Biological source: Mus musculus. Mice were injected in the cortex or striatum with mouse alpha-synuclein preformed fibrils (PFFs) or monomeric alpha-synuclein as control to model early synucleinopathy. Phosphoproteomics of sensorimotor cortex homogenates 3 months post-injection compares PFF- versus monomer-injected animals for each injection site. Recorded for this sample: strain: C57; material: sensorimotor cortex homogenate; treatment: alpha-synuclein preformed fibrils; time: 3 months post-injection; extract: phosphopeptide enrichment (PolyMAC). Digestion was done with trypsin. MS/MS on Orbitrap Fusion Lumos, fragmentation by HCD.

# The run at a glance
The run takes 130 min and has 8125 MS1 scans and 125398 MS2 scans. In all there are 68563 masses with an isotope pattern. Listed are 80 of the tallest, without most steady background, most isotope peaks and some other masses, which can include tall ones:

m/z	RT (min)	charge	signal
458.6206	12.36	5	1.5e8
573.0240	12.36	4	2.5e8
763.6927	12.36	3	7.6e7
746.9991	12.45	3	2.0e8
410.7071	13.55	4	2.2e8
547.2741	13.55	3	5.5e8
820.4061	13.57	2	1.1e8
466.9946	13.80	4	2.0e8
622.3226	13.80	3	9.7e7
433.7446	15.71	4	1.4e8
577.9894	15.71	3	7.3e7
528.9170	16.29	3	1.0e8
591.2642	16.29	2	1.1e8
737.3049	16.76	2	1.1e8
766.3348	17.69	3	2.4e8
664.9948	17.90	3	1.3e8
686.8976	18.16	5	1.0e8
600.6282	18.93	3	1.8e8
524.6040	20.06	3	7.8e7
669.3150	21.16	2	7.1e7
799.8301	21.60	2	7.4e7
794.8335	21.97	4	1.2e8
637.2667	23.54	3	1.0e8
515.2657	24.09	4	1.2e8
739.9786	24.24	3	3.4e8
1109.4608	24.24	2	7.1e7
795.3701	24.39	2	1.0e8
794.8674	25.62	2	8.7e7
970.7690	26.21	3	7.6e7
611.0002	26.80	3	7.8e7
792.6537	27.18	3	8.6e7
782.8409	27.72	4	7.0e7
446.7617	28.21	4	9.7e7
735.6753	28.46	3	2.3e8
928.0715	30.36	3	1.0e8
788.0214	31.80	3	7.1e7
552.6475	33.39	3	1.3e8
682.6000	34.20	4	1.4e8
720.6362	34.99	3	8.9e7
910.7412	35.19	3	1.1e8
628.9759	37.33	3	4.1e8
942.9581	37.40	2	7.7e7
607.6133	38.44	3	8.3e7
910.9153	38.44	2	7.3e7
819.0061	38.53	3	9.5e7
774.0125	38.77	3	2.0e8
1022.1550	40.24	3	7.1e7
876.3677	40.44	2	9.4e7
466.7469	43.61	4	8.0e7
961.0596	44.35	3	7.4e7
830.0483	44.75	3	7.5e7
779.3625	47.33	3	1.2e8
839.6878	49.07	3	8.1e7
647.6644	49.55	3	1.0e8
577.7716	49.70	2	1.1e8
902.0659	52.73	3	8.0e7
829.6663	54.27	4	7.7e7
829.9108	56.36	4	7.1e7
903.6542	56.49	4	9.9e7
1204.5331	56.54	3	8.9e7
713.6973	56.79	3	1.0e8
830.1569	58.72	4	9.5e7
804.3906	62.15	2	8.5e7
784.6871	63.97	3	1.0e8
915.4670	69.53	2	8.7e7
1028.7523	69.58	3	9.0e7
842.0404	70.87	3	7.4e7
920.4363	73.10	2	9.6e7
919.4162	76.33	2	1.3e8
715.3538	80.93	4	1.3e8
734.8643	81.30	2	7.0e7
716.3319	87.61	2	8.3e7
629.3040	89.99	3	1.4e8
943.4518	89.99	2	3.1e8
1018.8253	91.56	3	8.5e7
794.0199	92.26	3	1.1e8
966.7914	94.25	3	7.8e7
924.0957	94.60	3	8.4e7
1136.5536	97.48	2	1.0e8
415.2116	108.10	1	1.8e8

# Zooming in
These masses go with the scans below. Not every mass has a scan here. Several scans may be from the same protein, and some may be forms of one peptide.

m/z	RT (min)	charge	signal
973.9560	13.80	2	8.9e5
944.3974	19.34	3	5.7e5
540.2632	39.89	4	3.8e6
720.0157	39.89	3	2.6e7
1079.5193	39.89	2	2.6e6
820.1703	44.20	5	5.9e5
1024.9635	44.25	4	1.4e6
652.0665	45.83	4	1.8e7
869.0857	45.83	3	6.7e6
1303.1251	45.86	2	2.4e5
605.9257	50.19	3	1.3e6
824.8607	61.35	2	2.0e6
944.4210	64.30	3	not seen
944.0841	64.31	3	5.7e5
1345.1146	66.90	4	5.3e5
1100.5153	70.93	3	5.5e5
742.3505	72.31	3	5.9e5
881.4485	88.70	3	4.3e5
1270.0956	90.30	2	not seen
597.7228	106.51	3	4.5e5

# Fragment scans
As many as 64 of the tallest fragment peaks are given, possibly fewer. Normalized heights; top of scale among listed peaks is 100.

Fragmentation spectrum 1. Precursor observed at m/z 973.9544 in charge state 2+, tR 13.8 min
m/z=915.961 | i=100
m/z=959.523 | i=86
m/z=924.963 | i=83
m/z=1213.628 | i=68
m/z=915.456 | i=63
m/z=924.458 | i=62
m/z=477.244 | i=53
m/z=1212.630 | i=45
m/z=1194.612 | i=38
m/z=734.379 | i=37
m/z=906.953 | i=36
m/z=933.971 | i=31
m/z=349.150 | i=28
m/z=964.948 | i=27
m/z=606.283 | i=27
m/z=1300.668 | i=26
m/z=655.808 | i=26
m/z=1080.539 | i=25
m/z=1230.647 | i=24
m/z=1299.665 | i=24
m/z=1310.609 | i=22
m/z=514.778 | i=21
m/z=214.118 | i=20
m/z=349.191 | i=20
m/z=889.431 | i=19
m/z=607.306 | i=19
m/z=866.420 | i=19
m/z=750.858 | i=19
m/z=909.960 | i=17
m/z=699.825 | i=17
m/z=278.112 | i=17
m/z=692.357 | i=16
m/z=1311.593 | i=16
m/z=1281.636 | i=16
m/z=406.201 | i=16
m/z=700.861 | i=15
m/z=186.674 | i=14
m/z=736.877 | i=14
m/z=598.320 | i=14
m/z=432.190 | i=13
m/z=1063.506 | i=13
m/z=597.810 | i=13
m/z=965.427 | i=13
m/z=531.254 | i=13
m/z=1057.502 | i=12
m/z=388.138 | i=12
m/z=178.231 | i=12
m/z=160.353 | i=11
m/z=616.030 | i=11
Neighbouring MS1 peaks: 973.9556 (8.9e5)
First choice: VGGYATSPSS(+79.97)PKKEASSGR via the M+1 peak
How sure: fairly confident
Source protein: Isoform 3 of Echinoderm microtubule-associated protein-like 2 (Eml2, Q7TNG5-3)
Annotation: b3 (214.12), internal-GGY (278.11), internal-GGYA (349.15), y4 (406.20), y5 (477.24), y10-98^2 (514.78), b6-18 (531.25), y6 (606.28), y12^2 (655.81), y14-98^2 (700.86), y7 (734.38), precursor-98^2 (924.46), precursor-98^2 isotope (924.96), y9 (959.52), precursor-17^2 (964.95), y12-98 (1212.63), y12-98 isotope (1213.63), y13-98 (1299.67), y13-98 isotope (1300.67), y12 (1310.61)

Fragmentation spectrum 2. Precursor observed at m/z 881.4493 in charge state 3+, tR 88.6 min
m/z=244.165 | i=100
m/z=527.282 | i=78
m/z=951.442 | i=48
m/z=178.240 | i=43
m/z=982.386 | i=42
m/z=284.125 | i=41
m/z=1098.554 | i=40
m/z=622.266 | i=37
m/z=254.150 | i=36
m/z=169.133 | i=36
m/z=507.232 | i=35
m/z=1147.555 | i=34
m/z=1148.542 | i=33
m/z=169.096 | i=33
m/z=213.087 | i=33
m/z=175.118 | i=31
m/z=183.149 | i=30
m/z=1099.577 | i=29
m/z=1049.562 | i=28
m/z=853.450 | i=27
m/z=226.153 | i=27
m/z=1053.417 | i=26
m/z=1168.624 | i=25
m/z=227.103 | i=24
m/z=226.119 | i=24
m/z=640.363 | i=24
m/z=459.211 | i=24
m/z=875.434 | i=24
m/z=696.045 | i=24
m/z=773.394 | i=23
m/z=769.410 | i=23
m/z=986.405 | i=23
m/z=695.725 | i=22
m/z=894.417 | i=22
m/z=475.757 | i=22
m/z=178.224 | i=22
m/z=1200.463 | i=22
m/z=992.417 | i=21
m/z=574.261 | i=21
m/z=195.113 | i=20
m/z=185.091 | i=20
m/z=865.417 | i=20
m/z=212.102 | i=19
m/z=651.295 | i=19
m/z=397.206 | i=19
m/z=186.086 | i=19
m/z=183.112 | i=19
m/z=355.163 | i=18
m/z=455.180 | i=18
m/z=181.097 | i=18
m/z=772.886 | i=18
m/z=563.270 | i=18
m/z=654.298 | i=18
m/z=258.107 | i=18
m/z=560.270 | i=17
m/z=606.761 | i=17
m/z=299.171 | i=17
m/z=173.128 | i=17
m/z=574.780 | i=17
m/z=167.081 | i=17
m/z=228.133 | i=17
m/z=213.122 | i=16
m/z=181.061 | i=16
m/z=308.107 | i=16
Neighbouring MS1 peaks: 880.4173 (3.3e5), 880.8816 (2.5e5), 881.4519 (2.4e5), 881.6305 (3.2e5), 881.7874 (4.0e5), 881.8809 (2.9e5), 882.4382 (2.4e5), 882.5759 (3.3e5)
First choice: IARLS(+79.97)SGEGPVLANVSELELPADPK
How sure: tentative
Lower-ranked matches: IARLSS(+79.97)GEGPVLANVSELELPADPK - doubtful
Positional isomers that this scan does not fully resolve.
Source protein: Fibroblast growth factor receptor 3 (Fgfr3, Q61851)
Annotation (first sequence): y2-18 (226.15), y2 (244.17), internal-GPV (254.15), internal-EGP (284.13), internal-LAN (299.17), internal-LPAD (397.21), internal-SELE (459.21), b10-98^2 (475.76), y5 (527.28), y6 (640.36), y7 (769.41), b15^2 (772.89), b15^2 isotope (773.39), b9-98 (853.45), precursor-18^3 (875.43), b8 (894.42), b9 (951.44), b11-98 (1049.56), y10 (1098.55), b11 (1147.56)

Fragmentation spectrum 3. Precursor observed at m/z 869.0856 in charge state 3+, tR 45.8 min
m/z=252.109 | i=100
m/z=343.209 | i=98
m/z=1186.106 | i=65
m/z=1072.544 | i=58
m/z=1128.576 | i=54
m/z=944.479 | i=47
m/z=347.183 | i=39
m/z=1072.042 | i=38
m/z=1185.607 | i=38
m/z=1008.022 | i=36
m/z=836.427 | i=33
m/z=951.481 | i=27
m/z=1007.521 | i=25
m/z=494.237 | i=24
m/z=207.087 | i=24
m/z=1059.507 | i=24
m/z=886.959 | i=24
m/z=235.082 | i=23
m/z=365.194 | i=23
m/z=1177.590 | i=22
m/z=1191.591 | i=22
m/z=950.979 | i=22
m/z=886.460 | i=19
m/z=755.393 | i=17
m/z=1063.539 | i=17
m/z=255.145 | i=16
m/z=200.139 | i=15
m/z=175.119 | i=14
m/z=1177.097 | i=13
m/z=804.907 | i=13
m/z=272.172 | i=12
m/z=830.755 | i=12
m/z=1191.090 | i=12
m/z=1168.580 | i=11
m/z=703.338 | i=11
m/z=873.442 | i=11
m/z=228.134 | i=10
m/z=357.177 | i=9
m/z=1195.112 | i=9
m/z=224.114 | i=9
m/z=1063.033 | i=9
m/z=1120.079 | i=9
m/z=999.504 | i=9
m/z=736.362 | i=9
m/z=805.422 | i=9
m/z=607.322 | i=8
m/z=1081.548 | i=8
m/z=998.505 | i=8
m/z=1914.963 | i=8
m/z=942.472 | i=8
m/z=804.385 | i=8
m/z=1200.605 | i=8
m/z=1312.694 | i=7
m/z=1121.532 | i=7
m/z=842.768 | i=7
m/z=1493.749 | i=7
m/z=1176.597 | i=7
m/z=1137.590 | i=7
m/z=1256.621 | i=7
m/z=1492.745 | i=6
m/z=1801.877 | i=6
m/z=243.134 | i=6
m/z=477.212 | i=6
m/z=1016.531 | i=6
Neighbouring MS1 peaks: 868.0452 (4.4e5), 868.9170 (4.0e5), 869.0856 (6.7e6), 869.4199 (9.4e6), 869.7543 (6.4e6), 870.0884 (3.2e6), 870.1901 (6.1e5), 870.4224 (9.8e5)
First choice: HNIEIEYVPRKS(+79.97)DAGISSADAPR
How sure: confident
Source protein: Leucine-rich repeat and immunoglobulin-like domain-containing nogo receptor-interacting protein 1 (Lingo1, Q9D1T0)
Annotation: y1 (175.12), internal-NI-28 (200.14), a2 (224.11), internal-NI (228.13), b2-17 (235.08), internal-IE (243.13), b2 (252.11), y2-17 (255.15), y2 (272.17), y3 (343.21), b3-18 (347.18), internal-NIE (357.18), b3 (365.19), b4-17 (477.21), b4 (494.24), b5 (607.32), y7 (703.34), b6 (736.36), y15-98^2 (755.39), y15^2 (804.39), precursor-98^3 (836.43), y9 (873.44), y17-98^2 (886.46), y17-98^2 isotope (886.96), y10 (944.48), y18-98^2 (950.98), y18-98^2 isotope (951.48), b8 (998.51), b8 isotope (999.50), y19-98^2 (1007.52), y19-98^2 isotope (1008.02), y11 (1059.51), y20-98^2 (1072.04), y20-98^2 isotope (1072.54), y21-98^2 (1128.58), y21-18^2 (1168.58), y22-98^2 (1185.61), y22-98^2 isotope (1186.11), y13-98 (1256.62)

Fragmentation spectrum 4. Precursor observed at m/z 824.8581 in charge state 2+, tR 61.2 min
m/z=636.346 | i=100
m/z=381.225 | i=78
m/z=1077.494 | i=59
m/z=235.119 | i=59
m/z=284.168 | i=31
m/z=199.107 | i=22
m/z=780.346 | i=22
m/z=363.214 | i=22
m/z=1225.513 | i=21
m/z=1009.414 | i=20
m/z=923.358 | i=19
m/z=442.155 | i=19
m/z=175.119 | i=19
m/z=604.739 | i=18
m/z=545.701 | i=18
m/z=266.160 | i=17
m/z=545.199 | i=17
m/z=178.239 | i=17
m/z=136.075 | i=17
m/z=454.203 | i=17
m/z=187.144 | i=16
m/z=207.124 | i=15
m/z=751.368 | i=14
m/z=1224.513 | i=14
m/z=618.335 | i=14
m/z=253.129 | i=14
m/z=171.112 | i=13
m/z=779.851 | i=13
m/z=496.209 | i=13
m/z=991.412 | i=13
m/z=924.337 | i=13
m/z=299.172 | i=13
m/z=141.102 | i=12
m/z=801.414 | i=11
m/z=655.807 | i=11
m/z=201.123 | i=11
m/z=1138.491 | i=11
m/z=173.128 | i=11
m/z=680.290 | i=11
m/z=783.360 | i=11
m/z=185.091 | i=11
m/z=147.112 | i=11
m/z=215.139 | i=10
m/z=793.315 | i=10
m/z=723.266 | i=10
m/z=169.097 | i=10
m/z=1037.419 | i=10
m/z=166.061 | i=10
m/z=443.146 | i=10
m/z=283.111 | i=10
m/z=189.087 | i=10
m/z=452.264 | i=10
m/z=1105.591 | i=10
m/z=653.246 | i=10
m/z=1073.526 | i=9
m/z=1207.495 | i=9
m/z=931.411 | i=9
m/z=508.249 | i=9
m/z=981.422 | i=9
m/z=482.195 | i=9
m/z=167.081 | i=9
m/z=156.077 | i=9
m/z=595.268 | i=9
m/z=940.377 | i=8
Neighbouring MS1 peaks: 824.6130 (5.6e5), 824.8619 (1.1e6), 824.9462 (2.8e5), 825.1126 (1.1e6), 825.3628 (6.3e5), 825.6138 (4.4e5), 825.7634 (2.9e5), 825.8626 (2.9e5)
First choice: none found

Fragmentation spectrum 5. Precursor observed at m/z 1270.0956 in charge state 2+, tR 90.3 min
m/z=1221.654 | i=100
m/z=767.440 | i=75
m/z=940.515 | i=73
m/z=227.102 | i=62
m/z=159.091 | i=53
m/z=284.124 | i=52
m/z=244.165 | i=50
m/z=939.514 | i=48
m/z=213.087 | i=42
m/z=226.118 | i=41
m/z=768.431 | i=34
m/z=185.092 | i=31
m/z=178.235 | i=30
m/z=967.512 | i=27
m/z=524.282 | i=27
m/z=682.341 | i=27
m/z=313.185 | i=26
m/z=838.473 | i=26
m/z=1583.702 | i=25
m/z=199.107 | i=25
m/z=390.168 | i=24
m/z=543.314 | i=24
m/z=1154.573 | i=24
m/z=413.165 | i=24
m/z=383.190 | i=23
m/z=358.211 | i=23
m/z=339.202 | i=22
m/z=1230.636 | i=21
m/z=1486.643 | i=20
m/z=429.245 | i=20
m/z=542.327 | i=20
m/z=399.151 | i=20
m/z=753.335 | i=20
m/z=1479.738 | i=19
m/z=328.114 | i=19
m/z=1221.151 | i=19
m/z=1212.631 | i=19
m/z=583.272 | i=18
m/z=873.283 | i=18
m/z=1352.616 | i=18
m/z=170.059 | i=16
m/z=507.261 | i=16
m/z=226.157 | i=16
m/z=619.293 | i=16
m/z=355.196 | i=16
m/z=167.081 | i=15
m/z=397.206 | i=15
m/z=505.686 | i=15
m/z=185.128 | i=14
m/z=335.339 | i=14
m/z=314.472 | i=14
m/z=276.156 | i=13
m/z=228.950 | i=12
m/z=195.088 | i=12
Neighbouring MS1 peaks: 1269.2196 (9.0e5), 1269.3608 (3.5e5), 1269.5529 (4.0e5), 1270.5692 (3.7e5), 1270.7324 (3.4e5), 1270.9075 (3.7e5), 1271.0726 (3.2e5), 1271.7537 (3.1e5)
First choice: no peptide assigned

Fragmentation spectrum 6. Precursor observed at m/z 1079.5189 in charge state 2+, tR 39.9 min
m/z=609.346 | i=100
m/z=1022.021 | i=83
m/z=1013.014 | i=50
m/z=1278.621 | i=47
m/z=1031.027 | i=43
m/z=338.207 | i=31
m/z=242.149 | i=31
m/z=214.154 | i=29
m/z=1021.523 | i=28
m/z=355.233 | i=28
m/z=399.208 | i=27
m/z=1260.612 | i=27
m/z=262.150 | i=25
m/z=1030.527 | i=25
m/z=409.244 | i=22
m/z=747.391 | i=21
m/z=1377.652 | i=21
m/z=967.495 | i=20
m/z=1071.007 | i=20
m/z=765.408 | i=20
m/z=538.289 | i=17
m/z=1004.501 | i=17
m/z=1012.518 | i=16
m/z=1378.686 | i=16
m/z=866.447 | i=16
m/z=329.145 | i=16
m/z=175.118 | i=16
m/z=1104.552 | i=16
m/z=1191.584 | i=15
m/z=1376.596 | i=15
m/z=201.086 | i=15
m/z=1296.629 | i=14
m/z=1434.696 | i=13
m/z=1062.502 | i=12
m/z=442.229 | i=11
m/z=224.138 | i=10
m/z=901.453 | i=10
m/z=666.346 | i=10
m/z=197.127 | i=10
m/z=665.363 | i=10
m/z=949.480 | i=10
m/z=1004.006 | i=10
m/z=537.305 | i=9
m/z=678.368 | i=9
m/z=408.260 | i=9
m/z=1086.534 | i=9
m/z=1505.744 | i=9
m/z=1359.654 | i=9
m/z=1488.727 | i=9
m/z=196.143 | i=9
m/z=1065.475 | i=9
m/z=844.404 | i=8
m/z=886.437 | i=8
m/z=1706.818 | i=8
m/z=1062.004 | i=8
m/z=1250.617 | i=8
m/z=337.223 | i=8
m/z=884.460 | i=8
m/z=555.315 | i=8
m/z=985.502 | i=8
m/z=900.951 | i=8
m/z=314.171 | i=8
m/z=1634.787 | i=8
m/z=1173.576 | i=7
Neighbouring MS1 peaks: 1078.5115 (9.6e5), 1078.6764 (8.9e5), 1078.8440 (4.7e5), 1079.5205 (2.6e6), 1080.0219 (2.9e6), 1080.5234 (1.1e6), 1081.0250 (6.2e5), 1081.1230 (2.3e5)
First choice: QLLAEQVSSHTTSS(+79.97)PLHSR
How sure: fairly confident
Source protein: Syntaxin-16 (Stx16, Q8BVI5)
Annotation: y1 (175.12), internal-AE (201.09), a2 (214.15), b2-18 (224.14), b2 (242.15), y2 (262.15), internal-LAE (314.17), internal-AEQ (329.15), b3-18 (337.22), b3-17 (338.21), b3 (355.23), y3 (399.21), b4-18 (408.26), b4-17 (409.24), internal-LAEQ (442.23), b5-18 (537.31), b5-17 (538.29), b5 (555.32), y5 (609.35), b6-18 (665.36), b6-17 (666.35), y6-98 (678.37), b7-17 (765.41), y8-98 (866.45), y9-98 (967.50), precursor-98^2 (1030.53), precursor-98^2 isotope (1031.03), y9 (1065.48), precursor-17^2 (1071.01), y10-98 (1104.55), y11-98 (1191.58), b12-17 (1278.62), y12 (1376.60), y14-98 (1505.74), y15-98 (1634.79)

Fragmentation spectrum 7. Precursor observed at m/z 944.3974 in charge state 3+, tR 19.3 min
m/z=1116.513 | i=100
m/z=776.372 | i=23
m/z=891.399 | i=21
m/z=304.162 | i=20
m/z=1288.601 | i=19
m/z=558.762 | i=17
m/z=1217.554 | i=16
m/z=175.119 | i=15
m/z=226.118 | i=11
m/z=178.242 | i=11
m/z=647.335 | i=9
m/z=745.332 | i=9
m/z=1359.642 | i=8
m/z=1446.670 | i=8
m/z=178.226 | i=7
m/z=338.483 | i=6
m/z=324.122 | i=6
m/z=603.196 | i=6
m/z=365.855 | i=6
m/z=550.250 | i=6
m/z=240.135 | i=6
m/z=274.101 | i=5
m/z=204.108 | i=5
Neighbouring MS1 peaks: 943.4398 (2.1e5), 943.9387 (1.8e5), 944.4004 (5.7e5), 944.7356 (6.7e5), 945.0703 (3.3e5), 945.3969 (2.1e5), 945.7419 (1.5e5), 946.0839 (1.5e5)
First choice: KS(+79.97)ADAGSQKDSDDSAATPQDETIEER
How sure: doubtful
Lower-ranked matches: KSADAGS(+79.97)QKDSDDSAATPQDETIEER - doubtful; KSADAGSQKDS(+79.97)DDSAATPQDETIEER - doubtful; KSADAGSQKDSDDS(+79.97)AATPQDETIEER - doubtful
Positional isomers that this scan does not fully resolve.
Source protein: Triple functional domain protein (Trio, Q0KL02)
Annotation (first sequence): y1 (175.12), internal-PQ (226.12), internal-DSA (274.10), y2 (304.16), y9-17^2 (550.25), y9^2 (558.76), y5 (647.34), y6 (776.37), y7 (891.40), y9 (1116.51), y10 (1217.55), y11 (1288.60), y12 (1359.64), y13 (1446.67)

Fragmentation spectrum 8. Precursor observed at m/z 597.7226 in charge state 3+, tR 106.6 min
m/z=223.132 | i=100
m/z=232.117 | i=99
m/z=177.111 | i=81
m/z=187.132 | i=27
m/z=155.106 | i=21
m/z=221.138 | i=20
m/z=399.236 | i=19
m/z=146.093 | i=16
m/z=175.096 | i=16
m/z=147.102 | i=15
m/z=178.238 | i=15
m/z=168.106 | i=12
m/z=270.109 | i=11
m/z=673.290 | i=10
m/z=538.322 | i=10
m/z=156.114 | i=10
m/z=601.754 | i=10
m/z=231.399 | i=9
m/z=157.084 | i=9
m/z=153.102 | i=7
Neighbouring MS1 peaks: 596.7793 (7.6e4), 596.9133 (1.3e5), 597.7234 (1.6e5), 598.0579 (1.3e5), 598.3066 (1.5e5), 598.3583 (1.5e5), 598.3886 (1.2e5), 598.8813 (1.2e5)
First choice: not identified

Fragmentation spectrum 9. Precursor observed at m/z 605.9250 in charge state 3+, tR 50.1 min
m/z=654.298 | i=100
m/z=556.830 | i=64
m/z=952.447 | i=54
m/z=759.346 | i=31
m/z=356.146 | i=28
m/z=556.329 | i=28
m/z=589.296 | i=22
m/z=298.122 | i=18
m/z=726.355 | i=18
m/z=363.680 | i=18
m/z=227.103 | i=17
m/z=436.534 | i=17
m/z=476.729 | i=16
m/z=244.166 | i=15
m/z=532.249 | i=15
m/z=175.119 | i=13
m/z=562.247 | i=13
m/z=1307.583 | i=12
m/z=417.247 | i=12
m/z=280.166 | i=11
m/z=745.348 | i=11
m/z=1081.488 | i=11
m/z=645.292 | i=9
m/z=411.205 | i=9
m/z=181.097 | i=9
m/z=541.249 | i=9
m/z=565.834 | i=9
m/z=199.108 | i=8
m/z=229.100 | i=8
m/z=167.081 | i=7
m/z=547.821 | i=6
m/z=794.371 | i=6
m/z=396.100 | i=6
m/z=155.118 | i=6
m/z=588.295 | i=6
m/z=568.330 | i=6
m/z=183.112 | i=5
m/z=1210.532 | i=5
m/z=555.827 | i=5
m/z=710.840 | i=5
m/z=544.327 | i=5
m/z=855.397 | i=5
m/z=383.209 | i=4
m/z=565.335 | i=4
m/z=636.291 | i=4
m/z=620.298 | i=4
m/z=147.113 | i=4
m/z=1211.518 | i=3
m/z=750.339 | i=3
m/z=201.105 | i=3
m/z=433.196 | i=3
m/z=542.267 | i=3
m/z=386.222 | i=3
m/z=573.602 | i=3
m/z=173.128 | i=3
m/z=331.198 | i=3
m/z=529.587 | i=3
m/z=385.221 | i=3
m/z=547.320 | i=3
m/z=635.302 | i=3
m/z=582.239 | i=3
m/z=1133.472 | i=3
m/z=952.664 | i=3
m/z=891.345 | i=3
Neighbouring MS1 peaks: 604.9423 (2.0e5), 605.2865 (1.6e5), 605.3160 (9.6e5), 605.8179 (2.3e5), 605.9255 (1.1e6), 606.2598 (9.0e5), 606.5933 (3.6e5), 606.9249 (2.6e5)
First choice: MPS(+79.97)IPEEPEHGDLER
How sure: confident
Source protein: Striated muscle-specific serine/threonine-protein kinase (Speg, Q62407)
Annotation: y1 (175.12), internal-PE-28 (199.11), a2 (201.11), internal-PE (227.10), b2 (229.10), b3-98 (298.12), internal-PEE (356.15), y6^2 (363.68), b3 (396.10), b4-98 (411.21), y3 (417.25), y8^2 (476.73), y9-18^2 (532.25), y9^2 (541.25), y14^3 (562.25), internal-PEEPE (582.24), y5 (589.30), y11-18^2 (645.29), y11^2 (654.30), y12^2 (710.84), y6 (726.36), y13-98^2 (745.35), y7 (855.40), y8 (952.45), y9 (1081.49), y10 (1210.53), y11 (1307.58)

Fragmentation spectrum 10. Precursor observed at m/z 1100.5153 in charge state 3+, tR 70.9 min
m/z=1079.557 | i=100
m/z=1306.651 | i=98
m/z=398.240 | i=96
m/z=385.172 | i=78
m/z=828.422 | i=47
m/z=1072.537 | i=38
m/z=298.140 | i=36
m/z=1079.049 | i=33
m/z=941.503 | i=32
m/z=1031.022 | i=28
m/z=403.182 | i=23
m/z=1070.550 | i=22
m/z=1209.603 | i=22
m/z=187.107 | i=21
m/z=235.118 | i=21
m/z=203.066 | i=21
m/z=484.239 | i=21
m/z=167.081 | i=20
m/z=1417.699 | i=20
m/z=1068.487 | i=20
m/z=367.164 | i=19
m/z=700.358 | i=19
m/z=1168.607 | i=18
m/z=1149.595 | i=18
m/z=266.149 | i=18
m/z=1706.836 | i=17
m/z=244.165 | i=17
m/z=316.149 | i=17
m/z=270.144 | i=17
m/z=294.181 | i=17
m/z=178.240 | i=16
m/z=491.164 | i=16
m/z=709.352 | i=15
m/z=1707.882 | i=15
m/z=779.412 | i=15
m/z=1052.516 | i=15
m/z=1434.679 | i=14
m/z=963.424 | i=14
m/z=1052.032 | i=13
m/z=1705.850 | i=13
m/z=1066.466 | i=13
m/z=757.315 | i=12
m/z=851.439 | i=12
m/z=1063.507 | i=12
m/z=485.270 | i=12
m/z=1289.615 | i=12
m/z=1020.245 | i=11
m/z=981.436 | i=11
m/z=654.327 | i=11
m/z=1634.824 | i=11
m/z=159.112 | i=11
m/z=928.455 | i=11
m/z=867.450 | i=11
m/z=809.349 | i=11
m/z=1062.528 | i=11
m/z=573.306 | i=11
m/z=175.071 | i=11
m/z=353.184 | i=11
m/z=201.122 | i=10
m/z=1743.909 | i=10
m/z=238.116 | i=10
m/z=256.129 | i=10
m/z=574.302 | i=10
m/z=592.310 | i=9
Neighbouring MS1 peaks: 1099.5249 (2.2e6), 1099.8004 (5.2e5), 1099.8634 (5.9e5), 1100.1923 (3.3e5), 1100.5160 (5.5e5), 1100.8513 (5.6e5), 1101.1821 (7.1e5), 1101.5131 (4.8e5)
First choice: DSLSVSSNDAS(+79.97)PPASVASLQPHMIGAQSSPGPK
How sure: leaning
Lower-ranked matches: DSLSVSS(+79.97)NDASPPASVASLQPHMIGAQSSPGPK - doubtful; DSLSVS(+79.97)SNDASPPASVASLQPHMIGAQSSPGPK - doubtful
Positional isomers that this scan does not fully resolve.
Source protein: Triple functional domain protein (Trio, Q0KL02)
Annotation (first sequence): internal-SV-28 (159.11), a2 (175.07), internal-SV (187.11), internal-SL (201.12), b2 (203.07), internal-PH (235.12), internal-PAS-18 (238.12), y2 (244.17), internal-PAS (256.13), internal-PPA (266.15), b3-18 (298.14), b3 (316.15), internal-PPAS (353.18), b4-18 (385.17), y4 (398.24), b4 (403.18), b5-18 (484.24), y5 (485.27), y7 (700.36), y14-17^2 (709.35), y9 (828.42), y10 (941.50), y22-17^2 (1070.55), y11 (1072.54), y22^2 (1079.05), y12 (1209.60), y13-17 (1289.62), y13 (1306.65), y14-17 (1417.70), y16 (1634.82), y17 (1705.85)

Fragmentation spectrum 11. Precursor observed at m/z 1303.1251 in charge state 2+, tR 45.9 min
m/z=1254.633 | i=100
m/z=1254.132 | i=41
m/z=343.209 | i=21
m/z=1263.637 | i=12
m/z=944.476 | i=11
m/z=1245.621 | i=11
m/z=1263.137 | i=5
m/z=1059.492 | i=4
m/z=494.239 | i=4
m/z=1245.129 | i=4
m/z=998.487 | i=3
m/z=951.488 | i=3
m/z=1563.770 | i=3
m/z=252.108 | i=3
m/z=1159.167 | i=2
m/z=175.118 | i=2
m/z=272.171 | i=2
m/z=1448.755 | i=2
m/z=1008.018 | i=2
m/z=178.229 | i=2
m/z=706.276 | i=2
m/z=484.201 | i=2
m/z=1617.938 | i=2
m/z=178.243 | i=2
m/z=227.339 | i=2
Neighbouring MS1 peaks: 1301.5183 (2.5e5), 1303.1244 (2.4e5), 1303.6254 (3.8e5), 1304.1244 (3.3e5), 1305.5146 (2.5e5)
The same neutral mass as scan 3, at another charge and at about the same time. The peaks in common include that scan's b2, b4, b8, y1, y2, y3, y10 and y11.
First choice: HNIEIEYVPRKS(+79.97)DAGISSADAPR
How sure: fairly confident
Source protein: Leucine-rich repeat and immunoglobulin-like domain-containing nogo receptor-interacting protein 1 (Lingo1, Q9D1T0)
Annotation: y1 (175.12), b2 (252.11), y2 (272.17), y3 (343.21), b4 (494.24), y10 (944.48), b8 (998.49), y11 (1059.49), precursor-98^2 (1254.13), precursor-98^2 isotope (1254.63), b12-98 (1448.76), b13-98 (1563.77)

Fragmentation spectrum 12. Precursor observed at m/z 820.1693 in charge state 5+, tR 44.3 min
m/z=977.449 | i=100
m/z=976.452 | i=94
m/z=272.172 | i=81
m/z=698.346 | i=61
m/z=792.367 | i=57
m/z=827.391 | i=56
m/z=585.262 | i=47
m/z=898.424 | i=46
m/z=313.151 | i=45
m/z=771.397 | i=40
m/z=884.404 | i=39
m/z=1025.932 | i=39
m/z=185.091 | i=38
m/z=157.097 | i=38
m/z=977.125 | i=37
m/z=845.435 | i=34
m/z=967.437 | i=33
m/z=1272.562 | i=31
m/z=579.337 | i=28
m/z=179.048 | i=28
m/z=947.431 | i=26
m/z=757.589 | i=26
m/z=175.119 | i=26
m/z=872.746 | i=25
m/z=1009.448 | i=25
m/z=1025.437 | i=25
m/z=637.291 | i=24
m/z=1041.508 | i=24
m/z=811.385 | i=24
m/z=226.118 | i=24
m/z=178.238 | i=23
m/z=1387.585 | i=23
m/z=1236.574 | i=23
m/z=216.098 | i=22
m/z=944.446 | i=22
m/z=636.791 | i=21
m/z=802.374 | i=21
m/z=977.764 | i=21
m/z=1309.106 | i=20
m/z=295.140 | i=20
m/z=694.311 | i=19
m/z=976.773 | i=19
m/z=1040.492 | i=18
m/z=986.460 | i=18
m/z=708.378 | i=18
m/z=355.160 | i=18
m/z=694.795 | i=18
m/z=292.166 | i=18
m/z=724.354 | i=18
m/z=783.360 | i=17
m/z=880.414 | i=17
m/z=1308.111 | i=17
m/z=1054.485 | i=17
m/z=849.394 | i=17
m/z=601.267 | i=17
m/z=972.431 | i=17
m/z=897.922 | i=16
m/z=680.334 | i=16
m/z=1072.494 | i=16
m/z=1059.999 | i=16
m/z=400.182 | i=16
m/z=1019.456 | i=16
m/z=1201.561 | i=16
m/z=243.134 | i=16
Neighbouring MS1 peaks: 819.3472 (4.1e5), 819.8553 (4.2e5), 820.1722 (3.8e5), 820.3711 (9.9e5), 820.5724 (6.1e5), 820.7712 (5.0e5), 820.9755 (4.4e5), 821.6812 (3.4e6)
First choice: SPGASGQLEASSPSQGSVEYKPSPSPVDAGDS(+79.97)DHEGHIPR
How sure: confident
Source protein: Kinase non-catalytic C-lobe domain-containing protein 1 (Kndc1, Q0KK55)
Annotation: a2 (157.10), y1 (175.12), b2 (185.09), internal-SQ (216.10), internal-PGA (226.12), internal-LE (243.13), y2 (272.17), internal-YK (292.17), b4-18 (295.14), b4 (313.15), b5 (400.18), y5 (579.34), b7 (585.26), y11-98^2 (601.27), y12-98^2 (636.79), y12-98^2 isotope (637.29), b8-18 (680.33), b8 (698.35), y6 (708.38), y15-98^2 (792.37), b9 (827.39), y7 (845.44), b10-18 (880.41), y17-98^2 (884.40), b10 (898.42), b11-18 (967.44), y19-98^2 (976.45), y27^3 (976.77), y19^2 (1025.44), y19^2 isotope (1025.93), y20-98^2 (1040.49), b12-18 (1054.49), b12 (1072.49), y12-98 (1272.56), y25-98^2 (1308.11), y13-98 (1387.59)

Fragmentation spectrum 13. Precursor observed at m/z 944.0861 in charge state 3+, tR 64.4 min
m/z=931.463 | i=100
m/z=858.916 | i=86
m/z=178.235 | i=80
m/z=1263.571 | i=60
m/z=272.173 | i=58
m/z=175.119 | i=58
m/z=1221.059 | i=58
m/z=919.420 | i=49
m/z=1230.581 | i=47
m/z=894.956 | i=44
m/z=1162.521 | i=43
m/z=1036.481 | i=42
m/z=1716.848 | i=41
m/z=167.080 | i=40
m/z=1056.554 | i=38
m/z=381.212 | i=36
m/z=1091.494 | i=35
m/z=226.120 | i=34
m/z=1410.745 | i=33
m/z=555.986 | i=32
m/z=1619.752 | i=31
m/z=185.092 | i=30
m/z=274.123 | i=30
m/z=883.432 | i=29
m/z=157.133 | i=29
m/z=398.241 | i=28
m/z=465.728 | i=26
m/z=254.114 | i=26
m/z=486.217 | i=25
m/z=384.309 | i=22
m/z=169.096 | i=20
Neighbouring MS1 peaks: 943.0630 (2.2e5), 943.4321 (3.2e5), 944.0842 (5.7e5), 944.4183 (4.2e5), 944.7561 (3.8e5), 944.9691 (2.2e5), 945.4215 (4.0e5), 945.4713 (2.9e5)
First choice: LC(+57.02)PSSVDTSS(+79.97)PPKMTAC(+57.02)PSLQEAMR
How sure: tentative
Lower-ranked matches: LC(+57.02)PSS(+79.97)VDTSSPPKMTAC(+57.02)PSLQEAMR - doubtful; LC(+57.02)PS(+79.97)SVDTSSPPKMTAC(+57.02)PSLQEAMR - doubtful; LC(+57.02)PSSVDTS(+79.97)SPPKMTAC(+57.02)PSLQEAMR - doubtful
Positional isomers that this scan does not fully resolve.
Source protein: Kinase non-catalytic C-lobe domain-containing protein 1 (Kndc1, Q0KK55), if the peptide is right
Annotation (first sequence): y1 (175.12), b2 (274.12), internal-PSSVD (486.22), y15^2 (858.92), y8 (931.46), y9 (1091.49), y10 (1162.52), y11 (1263.57), y14 (1619.75), y15 (1716.85)

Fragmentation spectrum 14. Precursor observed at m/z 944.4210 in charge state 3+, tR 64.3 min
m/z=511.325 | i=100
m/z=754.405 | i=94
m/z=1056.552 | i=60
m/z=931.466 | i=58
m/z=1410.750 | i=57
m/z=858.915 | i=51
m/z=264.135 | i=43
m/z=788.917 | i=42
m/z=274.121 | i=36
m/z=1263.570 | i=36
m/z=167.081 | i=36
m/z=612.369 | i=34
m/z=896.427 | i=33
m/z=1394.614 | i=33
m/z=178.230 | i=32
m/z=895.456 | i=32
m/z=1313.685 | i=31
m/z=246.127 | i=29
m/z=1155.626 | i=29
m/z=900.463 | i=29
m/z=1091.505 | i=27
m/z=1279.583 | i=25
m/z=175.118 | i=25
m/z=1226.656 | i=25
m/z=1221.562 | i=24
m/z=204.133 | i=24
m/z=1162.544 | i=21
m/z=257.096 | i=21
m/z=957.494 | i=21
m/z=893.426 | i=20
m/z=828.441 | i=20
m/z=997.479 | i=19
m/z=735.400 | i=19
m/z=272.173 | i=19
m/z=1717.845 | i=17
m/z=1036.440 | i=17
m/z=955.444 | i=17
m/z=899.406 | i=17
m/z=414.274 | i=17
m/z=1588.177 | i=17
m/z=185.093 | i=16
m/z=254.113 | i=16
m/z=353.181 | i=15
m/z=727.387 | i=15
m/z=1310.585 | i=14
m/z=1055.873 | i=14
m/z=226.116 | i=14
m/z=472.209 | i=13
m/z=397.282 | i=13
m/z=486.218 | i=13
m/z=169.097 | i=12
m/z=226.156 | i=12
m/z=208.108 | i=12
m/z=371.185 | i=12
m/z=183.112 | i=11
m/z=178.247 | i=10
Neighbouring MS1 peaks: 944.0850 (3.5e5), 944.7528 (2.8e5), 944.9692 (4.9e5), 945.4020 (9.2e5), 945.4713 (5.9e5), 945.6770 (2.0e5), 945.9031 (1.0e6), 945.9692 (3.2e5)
First choice: LC(+57.02)PSSVDTSS(+79.97)PPKMTAC(+57.02)PSLQEAMR via the M+1 peak
How sure: fairly confident
Source protein: Kinase non-catalytic C-lobe domain-containing protein 1 (Kndc1, Q0KK55)
Annotation: y1 (175.12), a2 (246.13), b2 (274.12), internal-PSSVD (486.22), y15^2 (858.92), y16-98^2 (893.43), y8 (931.47), y18^2 (1036.44), y9 (1091.51), y10 (1162.54), y11 (1263.57), b24-98^2 (1279.58), y12 (1394.61)

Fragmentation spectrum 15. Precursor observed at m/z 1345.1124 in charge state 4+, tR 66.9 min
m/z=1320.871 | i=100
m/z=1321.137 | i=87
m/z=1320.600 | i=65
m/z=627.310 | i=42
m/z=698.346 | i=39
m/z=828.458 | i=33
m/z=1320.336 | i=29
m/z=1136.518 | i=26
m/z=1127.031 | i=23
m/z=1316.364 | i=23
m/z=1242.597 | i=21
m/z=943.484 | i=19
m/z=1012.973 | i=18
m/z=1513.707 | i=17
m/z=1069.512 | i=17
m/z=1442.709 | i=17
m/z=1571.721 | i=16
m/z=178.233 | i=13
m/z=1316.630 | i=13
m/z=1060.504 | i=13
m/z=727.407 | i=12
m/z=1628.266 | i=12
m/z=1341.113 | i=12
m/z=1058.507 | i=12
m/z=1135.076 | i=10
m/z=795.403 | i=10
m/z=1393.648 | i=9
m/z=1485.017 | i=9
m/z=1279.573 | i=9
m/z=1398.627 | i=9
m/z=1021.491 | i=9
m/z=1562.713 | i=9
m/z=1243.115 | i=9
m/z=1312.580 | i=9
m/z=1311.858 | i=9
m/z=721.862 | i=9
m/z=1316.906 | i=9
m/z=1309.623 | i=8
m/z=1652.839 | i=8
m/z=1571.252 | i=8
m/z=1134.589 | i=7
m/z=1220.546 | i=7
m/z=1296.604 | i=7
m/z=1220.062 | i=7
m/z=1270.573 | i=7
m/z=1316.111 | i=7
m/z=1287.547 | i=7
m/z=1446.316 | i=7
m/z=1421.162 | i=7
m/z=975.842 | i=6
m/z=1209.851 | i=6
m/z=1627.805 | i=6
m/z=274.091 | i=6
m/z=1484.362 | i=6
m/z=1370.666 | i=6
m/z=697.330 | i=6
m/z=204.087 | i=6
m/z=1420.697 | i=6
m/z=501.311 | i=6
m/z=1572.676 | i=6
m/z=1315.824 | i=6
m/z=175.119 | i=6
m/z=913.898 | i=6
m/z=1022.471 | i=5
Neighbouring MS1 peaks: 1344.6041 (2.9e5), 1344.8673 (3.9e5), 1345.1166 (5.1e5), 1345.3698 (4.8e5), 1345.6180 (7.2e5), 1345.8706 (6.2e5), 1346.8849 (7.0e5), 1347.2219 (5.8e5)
First choice: not identified

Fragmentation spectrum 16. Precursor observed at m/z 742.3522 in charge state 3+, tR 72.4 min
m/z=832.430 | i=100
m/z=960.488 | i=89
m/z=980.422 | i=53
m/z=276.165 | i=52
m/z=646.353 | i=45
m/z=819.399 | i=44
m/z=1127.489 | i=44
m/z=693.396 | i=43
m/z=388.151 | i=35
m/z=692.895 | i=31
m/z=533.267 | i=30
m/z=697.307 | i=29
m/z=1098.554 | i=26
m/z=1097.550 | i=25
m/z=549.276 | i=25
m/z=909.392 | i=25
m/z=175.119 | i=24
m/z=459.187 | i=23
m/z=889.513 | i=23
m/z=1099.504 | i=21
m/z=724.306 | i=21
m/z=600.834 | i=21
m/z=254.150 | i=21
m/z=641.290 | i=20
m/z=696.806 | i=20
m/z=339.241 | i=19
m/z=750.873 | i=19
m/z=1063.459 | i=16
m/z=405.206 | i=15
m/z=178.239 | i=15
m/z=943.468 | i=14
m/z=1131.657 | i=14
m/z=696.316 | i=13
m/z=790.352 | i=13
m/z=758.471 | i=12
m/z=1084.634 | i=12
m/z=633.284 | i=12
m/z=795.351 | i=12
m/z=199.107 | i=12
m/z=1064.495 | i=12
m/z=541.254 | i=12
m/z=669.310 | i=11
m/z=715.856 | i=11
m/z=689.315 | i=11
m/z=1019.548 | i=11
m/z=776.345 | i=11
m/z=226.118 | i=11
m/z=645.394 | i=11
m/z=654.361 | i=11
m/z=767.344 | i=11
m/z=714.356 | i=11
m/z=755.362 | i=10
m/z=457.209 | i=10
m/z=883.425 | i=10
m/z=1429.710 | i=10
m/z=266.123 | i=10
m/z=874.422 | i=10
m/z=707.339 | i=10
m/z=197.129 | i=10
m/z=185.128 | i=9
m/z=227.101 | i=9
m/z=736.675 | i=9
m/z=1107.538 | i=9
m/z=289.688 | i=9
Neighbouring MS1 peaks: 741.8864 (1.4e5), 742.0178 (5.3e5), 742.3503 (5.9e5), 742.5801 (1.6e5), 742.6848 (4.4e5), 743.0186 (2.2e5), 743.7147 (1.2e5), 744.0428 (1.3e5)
First choice: QEFEQNASAFLQWIQETR
How sure: fairly confident
Source protein: Spectrin alpha chain, erythrocytic 1 (Spta1, P08032)
Annotation: y1 (175.12), y2 (276.17), b3-17 (388.15), y3 (405.21), y4 (533.27), y5 (646.35), y6 (832.43), y7-17 (943.47), y7 (960.49)

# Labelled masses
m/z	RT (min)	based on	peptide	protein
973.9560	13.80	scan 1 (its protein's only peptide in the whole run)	VGGYATSPSS(+79.97)PKKEASSGR via the M+1 peak	Eml2 (rests on one peptide)
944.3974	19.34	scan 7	KS(+79.97)ADAGSQKDSDDSAATPQDETIEER (site uncertain)	Trio
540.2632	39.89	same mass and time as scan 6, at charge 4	QLLAEQVSSHTTSS(+79.97)PLHSR	Stx16
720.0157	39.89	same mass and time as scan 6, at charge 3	QLLAEQVSSHTTSS(+79.97)PLHSR	Stx16
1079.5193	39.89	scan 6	QLLAEQVSSHTTSS(+79.97)PLHSR	Stx16
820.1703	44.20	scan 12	SPGASGQLEASSPSQGSVEYKPSPSPVDAGDS(+79.97)DHEGHIPR	Kndc1
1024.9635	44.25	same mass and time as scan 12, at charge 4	SPGASGQLEASSPSQGSVEYKPSPSPVDAGDS(+79.97)DHEGHIPR	Kndc1
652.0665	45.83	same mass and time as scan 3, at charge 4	HNIEIEYVPRKS(+79.97)DAGISSADAPR	Lingo1
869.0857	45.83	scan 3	HNIEIEYVPRKS(+79.97)DAGISSADAPR	Lingo1
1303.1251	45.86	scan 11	HNIEIEYVPRKS(+79.97)DAGISSADAPR	Lingo1
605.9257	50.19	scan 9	MPS(+79.97)IPEEPEHGDLER	Speg
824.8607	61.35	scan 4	unknown	-
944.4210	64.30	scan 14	LC(+57.02)PSSVDTSS(+79.97)PPKMTAC(+57.02)PSLQEAMR via the M+1 peak	Kndc1
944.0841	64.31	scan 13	LC(+57.02)PSSVDTSS(+79.97)PPKMTAC(+57.02)PSLQEAMR (only a guess)	Kndc1, if the peptide is right
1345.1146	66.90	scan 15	unknown	-
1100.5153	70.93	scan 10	DSLSVSSNDAS(+79.97)PPASVASLQPHMIGAQSSPGPK (site uncertain)	Trio
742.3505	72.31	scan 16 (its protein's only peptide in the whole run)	QEFEQNASAFLQWIQETR	Spta1 (rests on one peptide)
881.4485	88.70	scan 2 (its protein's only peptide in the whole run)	IARLS(+79.97)SGEGPVLANVSELELPADPK (site uncertain)	Fgfr3 (rests on one peptide)
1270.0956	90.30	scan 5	unknown	-
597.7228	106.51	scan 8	unknown	-

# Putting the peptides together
- Scans 7 and 10: 2 peptides of Triple functional domain protein (Trio, Q0KL02). These scans cover residues 1735-1767 and 1808-1833 of its 3102 residues.
- Scans 12 and 14: 2 peptides of Kinase non-catalytic C-lobe domain-containing protein 1 (Kndc1, Q0KK55). These scans cover residues 396-435 and 861-885 of its 1742 residues. Scan 13 may belong here too.